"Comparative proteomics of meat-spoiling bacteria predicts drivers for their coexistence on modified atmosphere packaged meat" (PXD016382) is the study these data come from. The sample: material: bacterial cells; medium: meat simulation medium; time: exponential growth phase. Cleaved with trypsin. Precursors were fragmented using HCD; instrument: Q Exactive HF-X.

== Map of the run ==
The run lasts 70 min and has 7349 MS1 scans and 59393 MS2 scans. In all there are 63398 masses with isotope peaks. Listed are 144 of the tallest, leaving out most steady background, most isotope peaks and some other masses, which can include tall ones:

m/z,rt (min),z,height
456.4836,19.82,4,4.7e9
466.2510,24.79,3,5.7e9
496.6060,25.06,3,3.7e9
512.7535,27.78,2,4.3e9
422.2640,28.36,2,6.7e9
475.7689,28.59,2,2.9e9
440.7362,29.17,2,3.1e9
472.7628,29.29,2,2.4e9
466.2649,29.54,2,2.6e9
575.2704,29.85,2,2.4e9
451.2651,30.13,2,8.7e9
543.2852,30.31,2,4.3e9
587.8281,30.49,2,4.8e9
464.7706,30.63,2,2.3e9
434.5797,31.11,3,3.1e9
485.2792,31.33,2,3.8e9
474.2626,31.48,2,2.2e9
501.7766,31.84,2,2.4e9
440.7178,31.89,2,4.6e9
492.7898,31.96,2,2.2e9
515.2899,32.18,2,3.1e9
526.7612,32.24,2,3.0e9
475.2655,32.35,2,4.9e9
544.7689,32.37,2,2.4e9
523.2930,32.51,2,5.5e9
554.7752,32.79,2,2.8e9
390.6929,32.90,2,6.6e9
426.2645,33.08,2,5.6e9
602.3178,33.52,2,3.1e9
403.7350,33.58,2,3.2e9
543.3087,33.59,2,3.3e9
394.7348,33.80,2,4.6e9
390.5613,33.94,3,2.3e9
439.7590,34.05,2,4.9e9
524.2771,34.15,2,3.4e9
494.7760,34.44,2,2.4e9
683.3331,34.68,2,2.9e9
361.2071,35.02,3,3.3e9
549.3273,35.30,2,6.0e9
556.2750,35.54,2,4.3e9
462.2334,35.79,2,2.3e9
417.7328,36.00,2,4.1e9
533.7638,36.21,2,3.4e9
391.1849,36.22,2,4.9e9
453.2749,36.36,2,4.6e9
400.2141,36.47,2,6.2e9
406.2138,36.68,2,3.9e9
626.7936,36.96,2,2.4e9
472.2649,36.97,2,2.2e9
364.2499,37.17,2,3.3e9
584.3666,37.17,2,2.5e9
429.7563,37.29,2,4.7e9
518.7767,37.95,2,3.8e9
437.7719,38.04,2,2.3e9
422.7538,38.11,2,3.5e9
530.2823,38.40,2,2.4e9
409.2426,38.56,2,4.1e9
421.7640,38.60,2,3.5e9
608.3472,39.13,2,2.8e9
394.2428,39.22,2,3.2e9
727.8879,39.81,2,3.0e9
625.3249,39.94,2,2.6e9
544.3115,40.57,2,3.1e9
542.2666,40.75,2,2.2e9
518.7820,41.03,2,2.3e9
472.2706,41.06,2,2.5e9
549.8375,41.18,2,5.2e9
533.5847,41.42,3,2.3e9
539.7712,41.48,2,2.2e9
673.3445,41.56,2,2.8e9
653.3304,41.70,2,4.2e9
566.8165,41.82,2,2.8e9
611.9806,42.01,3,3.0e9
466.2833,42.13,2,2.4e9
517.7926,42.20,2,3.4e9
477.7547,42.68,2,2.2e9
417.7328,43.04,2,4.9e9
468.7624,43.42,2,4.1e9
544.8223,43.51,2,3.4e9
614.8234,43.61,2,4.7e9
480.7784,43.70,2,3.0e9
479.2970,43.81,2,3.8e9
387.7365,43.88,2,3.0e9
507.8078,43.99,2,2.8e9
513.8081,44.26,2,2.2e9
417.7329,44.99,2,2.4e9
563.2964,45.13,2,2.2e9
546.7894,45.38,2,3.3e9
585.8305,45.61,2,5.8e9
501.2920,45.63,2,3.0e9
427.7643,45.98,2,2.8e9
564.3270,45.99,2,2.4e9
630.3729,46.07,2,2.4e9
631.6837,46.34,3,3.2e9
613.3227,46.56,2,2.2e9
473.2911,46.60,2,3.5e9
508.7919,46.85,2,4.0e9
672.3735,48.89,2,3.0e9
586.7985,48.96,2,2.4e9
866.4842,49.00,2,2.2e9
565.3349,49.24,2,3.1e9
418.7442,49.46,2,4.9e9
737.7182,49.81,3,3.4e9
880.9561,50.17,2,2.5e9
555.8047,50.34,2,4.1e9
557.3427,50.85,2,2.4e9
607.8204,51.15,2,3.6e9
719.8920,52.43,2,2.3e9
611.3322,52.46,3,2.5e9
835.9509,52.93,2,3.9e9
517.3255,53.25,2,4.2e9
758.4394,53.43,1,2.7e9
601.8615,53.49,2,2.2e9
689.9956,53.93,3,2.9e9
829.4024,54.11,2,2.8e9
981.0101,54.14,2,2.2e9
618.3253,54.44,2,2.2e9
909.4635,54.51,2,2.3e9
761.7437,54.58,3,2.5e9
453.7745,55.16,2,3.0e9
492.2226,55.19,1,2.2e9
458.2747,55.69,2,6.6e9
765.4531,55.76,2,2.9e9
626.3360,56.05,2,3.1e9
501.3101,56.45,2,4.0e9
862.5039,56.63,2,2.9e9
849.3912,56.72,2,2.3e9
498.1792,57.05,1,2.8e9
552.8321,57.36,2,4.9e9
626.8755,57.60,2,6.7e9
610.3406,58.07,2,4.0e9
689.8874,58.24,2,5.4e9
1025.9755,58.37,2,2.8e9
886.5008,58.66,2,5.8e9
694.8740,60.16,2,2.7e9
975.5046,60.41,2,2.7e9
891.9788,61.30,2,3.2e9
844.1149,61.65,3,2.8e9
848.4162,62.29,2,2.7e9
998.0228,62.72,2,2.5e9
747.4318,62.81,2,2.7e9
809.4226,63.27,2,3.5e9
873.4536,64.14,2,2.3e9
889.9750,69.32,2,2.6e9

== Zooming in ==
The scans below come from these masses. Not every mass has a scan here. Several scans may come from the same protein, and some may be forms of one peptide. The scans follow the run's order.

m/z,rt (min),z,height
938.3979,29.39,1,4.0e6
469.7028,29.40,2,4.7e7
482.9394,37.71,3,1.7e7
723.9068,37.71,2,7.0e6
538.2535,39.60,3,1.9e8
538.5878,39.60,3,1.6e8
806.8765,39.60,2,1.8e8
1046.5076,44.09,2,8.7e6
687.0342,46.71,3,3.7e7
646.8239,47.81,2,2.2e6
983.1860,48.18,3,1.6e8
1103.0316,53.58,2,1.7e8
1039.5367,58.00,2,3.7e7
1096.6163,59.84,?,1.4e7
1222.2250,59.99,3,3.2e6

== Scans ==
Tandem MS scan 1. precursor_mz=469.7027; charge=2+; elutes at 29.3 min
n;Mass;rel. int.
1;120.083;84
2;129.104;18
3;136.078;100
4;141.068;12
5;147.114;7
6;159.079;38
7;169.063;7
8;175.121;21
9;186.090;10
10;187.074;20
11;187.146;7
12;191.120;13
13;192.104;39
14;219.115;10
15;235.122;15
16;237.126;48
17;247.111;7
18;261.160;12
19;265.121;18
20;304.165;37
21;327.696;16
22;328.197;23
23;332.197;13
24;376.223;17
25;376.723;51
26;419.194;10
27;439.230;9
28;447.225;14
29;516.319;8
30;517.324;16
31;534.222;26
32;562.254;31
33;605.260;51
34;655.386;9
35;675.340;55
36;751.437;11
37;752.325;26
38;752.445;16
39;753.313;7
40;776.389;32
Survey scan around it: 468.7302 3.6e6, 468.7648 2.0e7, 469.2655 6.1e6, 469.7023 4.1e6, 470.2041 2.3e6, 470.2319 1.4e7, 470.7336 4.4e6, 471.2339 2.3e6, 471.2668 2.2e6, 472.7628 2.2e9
What each peak is: 120.083 immonium F; 159.079 a2; 169.063 b2-H2O; 175.121 y1; 187.074 b2; 304.165 y2; 419.194 y3; 534.222 y4; 605.260 y5; 752.325 y6
Candidate peptides: {"DAFADDER": "near certain, 99%"}
Looks chimeric with: YTIDDANK, charge 2, m/z 470.23; its peaks: 147.114 y1; 261.160 y2; 265.121 b2; 332.197 y3; 447.225 y4; 562.254 y5; 675.340 y6; 776.389 y7

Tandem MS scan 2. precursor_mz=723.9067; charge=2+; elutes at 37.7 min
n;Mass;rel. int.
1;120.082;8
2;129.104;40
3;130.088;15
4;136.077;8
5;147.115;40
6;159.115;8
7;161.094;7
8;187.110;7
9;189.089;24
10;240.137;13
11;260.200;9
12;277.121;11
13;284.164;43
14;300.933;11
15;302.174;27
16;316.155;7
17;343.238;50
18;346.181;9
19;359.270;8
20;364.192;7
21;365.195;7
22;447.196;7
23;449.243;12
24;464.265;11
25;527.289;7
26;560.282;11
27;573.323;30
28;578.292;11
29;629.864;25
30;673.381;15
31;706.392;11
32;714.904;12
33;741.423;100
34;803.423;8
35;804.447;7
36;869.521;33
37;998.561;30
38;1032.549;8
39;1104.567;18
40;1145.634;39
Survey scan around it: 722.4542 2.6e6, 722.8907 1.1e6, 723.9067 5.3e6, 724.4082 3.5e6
What each peak is: 120.082 immonium F; 129.104 y1-H2O; 130.088 y1-NH3; 147.115 y1; 161.094 a2; 189.089 b2; 277.121 internal-FE; 284.164 b3-H2O; 302.174 b3; 343.238 y3; 449.243 b4; 560.282 b5-H2O; 578.292 b5; 629.864 y11(2+); 673.381 y12(2+); 706.392 b6; 714.904 parent-H2O(2+); 741.423 y7; 869.521 y8; 998.561 y9; 1104.567 b10; 1145.634 y10
Candidate peptides: {"TSIFEKPATEPVK": "near certain, 99%"}

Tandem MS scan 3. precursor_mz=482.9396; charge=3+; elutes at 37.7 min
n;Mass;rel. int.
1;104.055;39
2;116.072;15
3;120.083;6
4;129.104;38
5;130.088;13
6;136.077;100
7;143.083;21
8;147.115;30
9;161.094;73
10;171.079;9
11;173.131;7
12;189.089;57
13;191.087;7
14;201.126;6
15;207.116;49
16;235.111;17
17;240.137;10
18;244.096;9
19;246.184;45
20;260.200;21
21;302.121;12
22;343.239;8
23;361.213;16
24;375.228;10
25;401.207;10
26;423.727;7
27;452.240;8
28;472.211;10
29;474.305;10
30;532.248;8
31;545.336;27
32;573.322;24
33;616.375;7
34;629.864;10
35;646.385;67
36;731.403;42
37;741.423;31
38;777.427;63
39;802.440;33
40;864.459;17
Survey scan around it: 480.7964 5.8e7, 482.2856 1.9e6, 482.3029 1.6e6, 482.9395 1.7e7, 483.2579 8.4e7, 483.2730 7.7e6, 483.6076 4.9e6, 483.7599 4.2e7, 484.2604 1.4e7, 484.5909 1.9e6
Same neutral mass as scan 2, in a different charge state and at about the same time. The peaks in common include that scan's b2, y1, y3, y7 and y11(2+).
What each peak is: 120.083 immonium F; 129.104 y1-H2O; 130.088 y1-NH3; 147.115 y1; 161.094 a2; 171.079 b2-H2O; 189.089 b2; 246.184 y2; 343.239 y3; 629.864 y11(2+); 741.423 y7
Candidate peptides: {"TSIFEKPATEPVK": "near certain, 99%"}

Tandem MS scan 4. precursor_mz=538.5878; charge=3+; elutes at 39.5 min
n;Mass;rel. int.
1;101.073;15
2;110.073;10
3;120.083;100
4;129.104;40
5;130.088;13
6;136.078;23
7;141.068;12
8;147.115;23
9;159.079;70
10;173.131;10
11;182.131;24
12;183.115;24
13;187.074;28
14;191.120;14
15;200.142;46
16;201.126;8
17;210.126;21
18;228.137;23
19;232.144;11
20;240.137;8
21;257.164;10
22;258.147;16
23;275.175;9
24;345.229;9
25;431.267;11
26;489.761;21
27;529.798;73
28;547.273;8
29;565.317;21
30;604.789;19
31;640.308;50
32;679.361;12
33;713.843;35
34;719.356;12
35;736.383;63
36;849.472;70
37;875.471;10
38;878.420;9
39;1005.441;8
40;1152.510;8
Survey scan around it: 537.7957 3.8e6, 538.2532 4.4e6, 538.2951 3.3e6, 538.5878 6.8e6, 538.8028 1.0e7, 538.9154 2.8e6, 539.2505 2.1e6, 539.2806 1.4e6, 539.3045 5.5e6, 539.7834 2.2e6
What each peak is: 101.073 immonium Q; 120.083 immonium F; 129.104 y1-H2O; 130.088 y1-NH3; 147.115 y1; 159.079 a2; 187.074 b2; 200.142 internal-VQ-CO; 228.137 internal-VQ; 257.164 y2-H2O; 258.147 y2-NH3; 275.175 y2; 431.267 y4; 489.761 y8(2+); 547.273 y9(2+); 604.789 y10(2+); 640.308 y11(2+); 713.843 y12(2+); 849.472 y7
Candidate peptides: {"DAFADDERFDGVQK via the M+1 peak": "near certain, 99%"}

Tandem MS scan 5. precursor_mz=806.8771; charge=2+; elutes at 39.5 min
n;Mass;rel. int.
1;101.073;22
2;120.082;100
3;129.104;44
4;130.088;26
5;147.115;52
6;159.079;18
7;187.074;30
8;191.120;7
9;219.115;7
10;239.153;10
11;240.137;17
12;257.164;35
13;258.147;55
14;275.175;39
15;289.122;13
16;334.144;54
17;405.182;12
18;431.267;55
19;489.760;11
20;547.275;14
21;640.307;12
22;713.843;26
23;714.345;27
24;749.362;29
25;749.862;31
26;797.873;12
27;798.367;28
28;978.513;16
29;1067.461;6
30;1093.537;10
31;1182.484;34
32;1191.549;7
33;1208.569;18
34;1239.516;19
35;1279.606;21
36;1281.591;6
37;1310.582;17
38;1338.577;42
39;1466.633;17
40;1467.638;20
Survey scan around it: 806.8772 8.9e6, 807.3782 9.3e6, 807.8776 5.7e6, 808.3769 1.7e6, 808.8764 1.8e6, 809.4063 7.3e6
Relative to scan 1, the neutral mass is about 674.35 Da heavier. Recurring here: that scan's b2. Moved by the same mass: that scan's y2 to 978.513 (y8 here), y3 to 1093.537 (y9 here), y4 to 1208.569 (y10 here), y5 to 1279.606 (y11 here).
What each peak is: 101.073 immonium Q; 120.082 immonium F; 129.104 y1-H2O; 130.088 y1-NH3; 147.115 y1; 159.079 a2; 187.074 b2; 191.120 internal-AF-CO; 219.115 internal-AF; 257.164 y2-H2O; 258.147 y2-NH3; 275.175 y2; 334.144 b3; 405.182 b4; 431.267 y4; 489.760 y8(2+); 547.275 y9(2+); 640.307 y11(2+); 713.843 y12(2+); 714.345 y12(2+) M+1; 749.362 y13(2+); 749.862 y13(2+) M+1; 797.873 parent-H2O(2+); 798.367 parent-NH3(2+); 978.513 y8; 1067.461 b9; 1093.537 y9; 1182.484 b10; 1191.549 y10-NH3; 1208.569 y10; 1239.516 b11; 1279.606 y11; 1310.582 a12; 1338.577 b12; 1466.633 b13; 1467.638 b13 M+1
Candidate peptides: {"DAFADDERFDGVQK": "near certain, 99%"}

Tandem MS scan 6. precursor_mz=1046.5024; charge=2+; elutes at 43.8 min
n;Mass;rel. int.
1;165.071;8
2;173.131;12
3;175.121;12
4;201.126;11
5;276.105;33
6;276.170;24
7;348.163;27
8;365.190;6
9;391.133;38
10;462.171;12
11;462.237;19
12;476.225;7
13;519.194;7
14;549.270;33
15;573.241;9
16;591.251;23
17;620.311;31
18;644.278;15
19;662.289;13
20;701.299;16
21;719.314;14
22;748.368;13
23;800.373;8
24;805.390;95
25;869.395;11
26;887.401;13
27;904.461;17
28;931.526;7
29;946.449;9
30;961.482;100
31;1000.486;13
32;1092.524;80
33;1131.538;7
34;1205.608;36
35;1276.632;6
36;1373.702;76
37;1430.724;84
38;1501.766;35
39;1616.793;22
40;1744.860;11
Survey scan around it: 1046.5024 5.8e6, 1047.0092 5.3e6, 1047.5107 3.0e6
What each peak is: 173.131 a2; 175.121 y1; 201.126 b2; 276.105 internal-M(+15.99)Q; 276.170 y2; 348.163 b3; 391.133 internal-M(+15.99)QD; 462.171 internal-M(+15.99)QDA; 462.237 y4; 476.225 b4; 549.270 y5; 573.241 b5-H2O; 591.251 b5; 620.311 y6; 644.278 b6-H2O; 662.289 b6; 701.299 b7-H2O; 719.314 b7; 748.368 y7; 805.390 y8; 869.395 b9-H2O; 887.401 b9; 904.461 y9; 946.449 y19(2+); 961.482 y10; 1000.486 b10; 1092.524 y11; 1131.538 b11; 1205.608 y12; 1373.702 y14; 1430.724 y15; 1501.766 y16; 1616.793 y17; 1744.860 y18
Candidate peptides: {"TVM(+15.99)QDAGPALMGVGQASGETR": "near certain, 99%"}

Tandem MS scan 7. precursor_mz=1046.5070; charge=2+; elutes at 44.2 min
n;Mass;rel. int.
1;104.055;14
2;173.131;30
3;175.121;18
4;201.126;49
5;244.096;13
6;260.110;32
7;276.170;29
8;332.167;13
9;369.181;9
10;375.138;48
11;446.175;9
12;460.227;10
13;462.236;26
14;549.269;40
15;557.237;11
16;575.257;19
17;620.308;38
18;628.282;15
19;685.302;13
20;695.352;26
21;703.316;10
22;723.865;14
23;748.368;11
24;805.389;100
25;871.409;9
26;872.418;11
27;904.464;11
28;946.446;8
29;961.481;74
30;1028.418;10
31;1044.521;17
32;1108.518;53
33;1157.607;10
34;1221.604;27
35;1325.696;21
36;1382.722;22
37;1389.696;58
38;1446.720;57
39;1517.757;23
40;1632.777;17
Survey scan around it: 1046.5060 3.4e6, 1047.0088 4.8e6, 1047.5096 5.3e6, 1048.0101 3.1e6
Same precursor as scan 6 and at about the same time. A modification may sit on another residue here, which would move the fragments between the two sites. The peaks in common include scan 6's y4, y5, y6, y7, y8, y9, y10 and y19(2+).
What each peak is: 104.055 immonium M; 173.131 a2; 175.121 y1; 201.126 b2; 244.096 internal-QD; 260.110 internal-MQ; 276.170 y2; 332.167 b3; 375.138 internal-MQD; 446.175 internal-MQDA; 460.227 b4; 462.236 y4; 549.269 y5; 575.257 b5; 620.308 y6; 628.282 b6-H2O; 685.302 b7-H2O; 695.352 y14(2+); 703.316 b7; 723.865 y15(2+); 748.368 y7; 805.389 y8; 871.409 b9; 872.418 y18-NH3(2+); 904.464 y9; 946.446 y19(2+); 961.481 y10; 1044.521 y11-CH4SO; 1108.518 y11; 1157.607 y12-CH4SO; 1221.604 y12; 1325.696 y14-CH4SO; 1382.722 y15-CH4SO; 1389.696 y14; 1446.720 y15; 1517.757 y16; 1632.777 y17
Candidate peptides: {"TVMQDAGPALM(+15.99)GVGQASGETR": "near certain, 99%"}

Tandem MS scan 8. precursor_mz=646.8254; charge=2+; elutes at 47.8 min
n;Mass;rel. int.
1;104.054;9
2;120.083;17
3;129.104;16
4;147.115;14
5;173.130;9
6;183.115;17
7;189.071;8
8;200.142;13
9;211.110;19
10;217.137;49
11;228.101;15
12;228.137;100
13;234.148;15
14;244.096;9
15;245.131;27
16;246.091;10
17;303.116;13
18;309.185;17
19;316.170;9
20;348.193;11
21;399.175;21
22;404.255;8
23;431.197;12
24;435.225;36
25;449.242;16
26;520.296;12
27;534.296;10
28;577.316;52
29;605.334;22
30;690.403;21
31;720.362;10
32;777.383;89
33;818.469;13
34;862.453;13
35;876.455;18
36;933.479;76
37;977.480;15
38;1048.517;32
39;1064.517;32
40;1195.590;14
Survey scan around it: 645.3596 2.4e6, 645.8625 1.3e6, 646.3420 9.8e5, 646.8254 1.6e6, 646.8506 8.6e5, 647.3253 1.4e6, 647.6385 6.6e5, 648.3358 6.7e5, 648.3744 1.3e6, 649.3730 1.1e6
What each peak is: 120.083 immonium F; 129.104 y1-H2O; 147.115 y1; 217.137 a2; 234.148 y2; 245.131 b2; 316.170 b3; 431.197 b4; 449.242 y5; 862.453 y8; 977.480 y9; 1048.517 y10; 1195.590 y11
Candidate peptides: {"PFADWNISGASK": "near certain, 99%"}

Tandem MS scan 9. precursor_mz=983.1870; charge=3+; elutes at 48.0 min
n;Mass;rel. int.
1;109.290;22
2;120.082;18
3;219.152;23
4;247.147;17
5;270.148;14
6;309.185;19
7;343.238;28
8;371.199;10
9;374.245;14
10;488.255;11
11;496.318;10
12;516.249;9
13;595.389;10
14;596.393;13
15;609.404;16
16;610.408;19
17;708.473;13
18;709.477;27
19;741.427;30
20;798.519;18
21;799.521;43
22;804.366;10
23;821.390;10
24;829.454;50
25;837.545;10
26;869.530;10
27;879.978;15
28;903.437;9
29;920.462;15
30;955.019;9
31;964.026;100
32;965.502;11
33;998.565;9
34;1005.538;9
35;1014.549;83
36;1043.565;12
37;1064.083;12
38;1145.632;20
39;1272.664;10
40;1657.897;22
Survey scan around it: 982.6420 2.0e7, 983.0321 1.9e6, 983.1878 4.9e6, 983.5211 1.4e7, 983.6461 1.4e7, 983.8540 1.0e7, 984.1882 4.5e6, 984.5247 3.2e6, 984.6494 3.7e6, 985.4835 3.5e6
Relative to scan 2, the neutral mass is about 1500.74 Da heavier. Shared peaks include scan 2's y3, y7, y9 and y10.
What each peak is: 120.082 immonium F; 219.152 a2; 247.147 b2; 270.148 internal-TPA; 343.238 y3; 371.199 internal-TPAT; 488.255 b5-H2O; 741.427 y7; 804.366 b8-NH3; 821.390 b8; 829.454 y15(2+); 879.978 y16(2+); 903.437 b9-NH3; 920.462 b9; 955.019 y18-H2O(2+); 964.026 y18(2+); 998.565 y9; 1005.538 y19-H2O(2+); 1014.549 y19(2+); 1064.083 y20(2+); 1145.632 y10; 1657.897 y15
Candidate peptides: {"VFGTTSNNVTPATPNTSIFEKPATEPVK": "very likely, 90%"}

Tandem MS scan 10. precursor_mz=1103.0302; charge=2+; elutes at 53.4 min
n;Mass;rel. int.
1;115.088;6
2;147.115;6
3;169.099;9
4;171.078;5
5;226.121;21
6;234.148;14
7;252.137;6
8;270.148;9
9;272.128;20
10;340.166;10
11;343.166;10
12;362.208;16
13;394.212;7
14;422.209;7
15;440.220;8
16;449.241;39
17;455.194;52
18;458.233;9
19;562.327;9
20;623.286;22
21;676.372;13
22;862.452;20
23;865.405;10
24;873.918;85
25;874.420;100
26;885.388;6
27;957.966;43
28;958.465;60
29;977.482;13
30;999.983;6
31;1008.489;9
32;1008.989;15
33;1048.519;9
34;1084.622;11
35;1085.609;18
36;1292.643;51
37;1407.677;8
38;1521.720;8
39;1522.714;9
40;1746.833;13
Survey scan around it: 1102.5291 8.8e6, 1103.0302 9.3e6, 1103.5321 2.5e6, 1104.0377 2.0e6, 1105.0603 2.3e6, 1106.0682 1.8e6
What each peak is: 147.115 y1; 169.099 internal-PA; 171.078 b2-H2O; 226.121 internal-PQ; 234.148 y2; 252.137 internal-TPA-H2O; 270.148 internal-TPA; 272.128 b3-H2O; 340.166 internal-PQN; 362.208 y4; 394.212 internal-PAPQ; 440.220 b5-H2O; 449.241 y5; 455.194 internal-PQND; 458.233 b5; 562.327 y6; 623.286 internal-PAPQND; 676.372 y7; 862.452 y8; 865.405 y16-NH3(2+); 873.918 y16(2+); 874.420 y16(2+) M+1; 957.966 y18(2+); 958.465 y18(2+) M+1; 977.482 y9; 999.983 y19-NH3(2+); 1008.489 y19(2+); 1008.989 y19(2+) M+1; 1048.519 y10; 1292.643 y12; 1407.677 y13; 1521.720 y14; 1522.714 y14 M+1; 1746.833 y16
Candidate peptides: {"STTPAPQNDPFADWNISGASK via the M+1 peak": "near certain, 99%"}

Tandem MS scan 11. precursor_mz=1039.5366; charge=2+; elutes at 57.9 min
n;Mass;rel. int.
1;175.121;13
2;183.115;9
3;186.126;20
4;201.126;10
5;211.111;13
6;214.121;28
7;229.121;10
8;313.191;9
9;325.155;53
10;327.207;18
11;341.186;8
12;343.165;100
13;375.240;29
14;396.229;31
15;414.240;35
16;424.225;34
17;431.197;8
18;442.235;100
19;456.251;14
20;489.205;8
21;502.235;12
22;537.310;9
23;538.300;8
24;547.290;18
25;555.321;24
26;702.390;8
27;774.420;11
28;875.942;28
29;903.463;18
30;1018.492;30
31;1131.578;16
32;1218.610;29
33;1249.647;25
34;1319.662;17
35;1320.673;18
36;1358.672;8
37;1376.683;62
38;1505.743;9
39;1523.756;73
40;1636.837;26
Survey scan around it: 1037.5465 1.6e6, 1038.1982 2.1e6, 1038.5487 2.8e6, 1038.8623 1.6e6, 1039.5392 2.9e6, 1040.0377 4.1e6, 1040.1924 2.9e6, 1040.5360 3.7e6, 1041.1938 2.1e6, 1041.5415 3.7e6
What each peak is: 175.121 y1; 186.126 internal-VN-CO; 201.126 a2; 211.111 b2-H2O; 214.121 internal-VN; 229.121 b2; 313.191 internal-VNV; 325.155 b3-H2O; 327.207 internal-NVI; 343.165 b3; 375.240 y3; 414.240 a4; 424.225 b4-H2O; 442.235 b4; 537.310 b5-H2O; 547.290 y5; 555.321 b5; 702.390 b6; 774.420 y7; 903.463 y8; 1018.492 y9; 1131.578 y10; 1218.610 y11; 1319.662 y12; 1320.673 y12 M+1; 1358.672 y13-H2O; 1376.683 y13; 1505.743 y14-H2O; 1523.756 y14; 1636.837 y15
Candidate peptides: {"EVNVIFGTSIDENLGDSIR": "near certain, 99%"}

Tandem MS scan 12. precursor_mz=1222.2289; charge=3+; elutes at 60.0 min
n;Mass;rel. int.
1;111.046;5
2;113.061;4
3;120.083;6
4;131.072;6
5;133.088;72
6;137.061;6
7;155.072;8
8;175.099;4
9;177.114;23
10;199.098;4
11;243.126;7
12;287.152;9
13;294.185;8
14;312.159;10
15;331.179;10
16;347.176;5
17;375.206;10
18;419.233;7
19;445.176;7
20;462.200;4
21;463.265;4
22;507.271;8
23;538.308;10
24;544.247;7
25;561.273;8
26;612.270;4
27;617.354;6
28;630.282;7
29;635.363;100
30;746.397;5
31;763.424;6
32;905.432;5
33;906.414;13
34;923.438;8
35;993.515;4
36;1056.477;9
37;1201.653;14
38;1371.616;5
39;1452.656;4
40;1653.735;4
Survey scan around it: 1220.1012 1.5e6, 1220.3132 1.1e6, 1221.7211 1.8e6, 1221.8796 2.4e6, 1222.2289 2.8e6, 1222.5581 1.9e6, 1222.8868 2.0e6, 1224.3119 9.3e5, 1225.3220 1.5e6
What each peak is: 120.083 immonium F; 294.185 y2; 312.159 internal-PVD; 347.176 b3; 445.176 b4-NH3; 462.200 b4; 538.308 y4; 544.247 b5-NH3; 561.273 b5; 630.282 internal-PTSNET; 635.363 y5; 746.397 y6-NH3; 763.424 y6; 905.432 b8-H2O; 906.414 b8-NH3; 923.438 b8; 993.515 y8; 1056.477 y18(2+); 1452.656 y12; 1653.735 y14
Candidate peptides: {"QAFDVFNTPTSNETPVDFSNNDDDTEQPPFFK via the M+1 peak": "likely, 80%", "QAFDVFNTPTSN(+0.98)ETPVDFSNNDDDTEQPPFFK": "long shot, 10%"}
A deamidated peptide is hard to tell from a heavier isotope of the unmodified one.

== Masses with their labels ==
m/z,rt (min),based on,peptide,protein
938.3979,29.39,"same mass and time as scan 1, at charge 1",DAFADDER,ftsZ
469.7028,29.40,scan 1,DAFADDER,ftsZ
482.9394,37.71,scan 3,TSIFEKPATEPVK,ftsZ
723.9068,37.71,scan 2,TSIFEKPATEPVK,ftsZ
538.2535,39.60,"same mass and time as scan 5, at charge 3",DAFADDERFDGVQK,ftsZ
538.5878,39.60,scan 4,DAFADDERFDGVQK via the M+1 peak,ftsZ
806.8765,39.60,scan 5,DAFADDERFDGVQK,ftsZ
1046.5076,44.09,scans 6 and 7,TVM(+15.99)QDAGPALMGVGQASGETR,ftsZ
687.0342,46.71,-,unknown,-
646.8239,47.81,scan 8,PFADWNISGASK,ftsZ
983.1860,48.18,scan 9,VFGTTSNNVTPATPNTSIFEKPATEPVK,ftsZ
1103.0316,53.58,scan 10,STTPAPQNDPFADWNISGASK via the M+1 peak,ftsZ
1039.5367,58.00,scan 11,EVNVIFGTSIDENLGDSIR,ftsZ
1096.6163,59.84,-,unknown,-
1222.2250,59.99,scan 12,QAFDVFNTPTSNETPVDFSNNDDDTEQPPFFK via the M+1 peak (uncertain),ftsZ

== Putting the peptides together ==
- Scans 1, 2, 3, 4, 5, 6, 7, 8, 9, 10, 11 and 12: 9 peptides of Cell division protein FtsZ (ftsZ, A0A9Q3XW30). These scans cover residues 217-237, 290-308 and 338-432 of its 434 residues.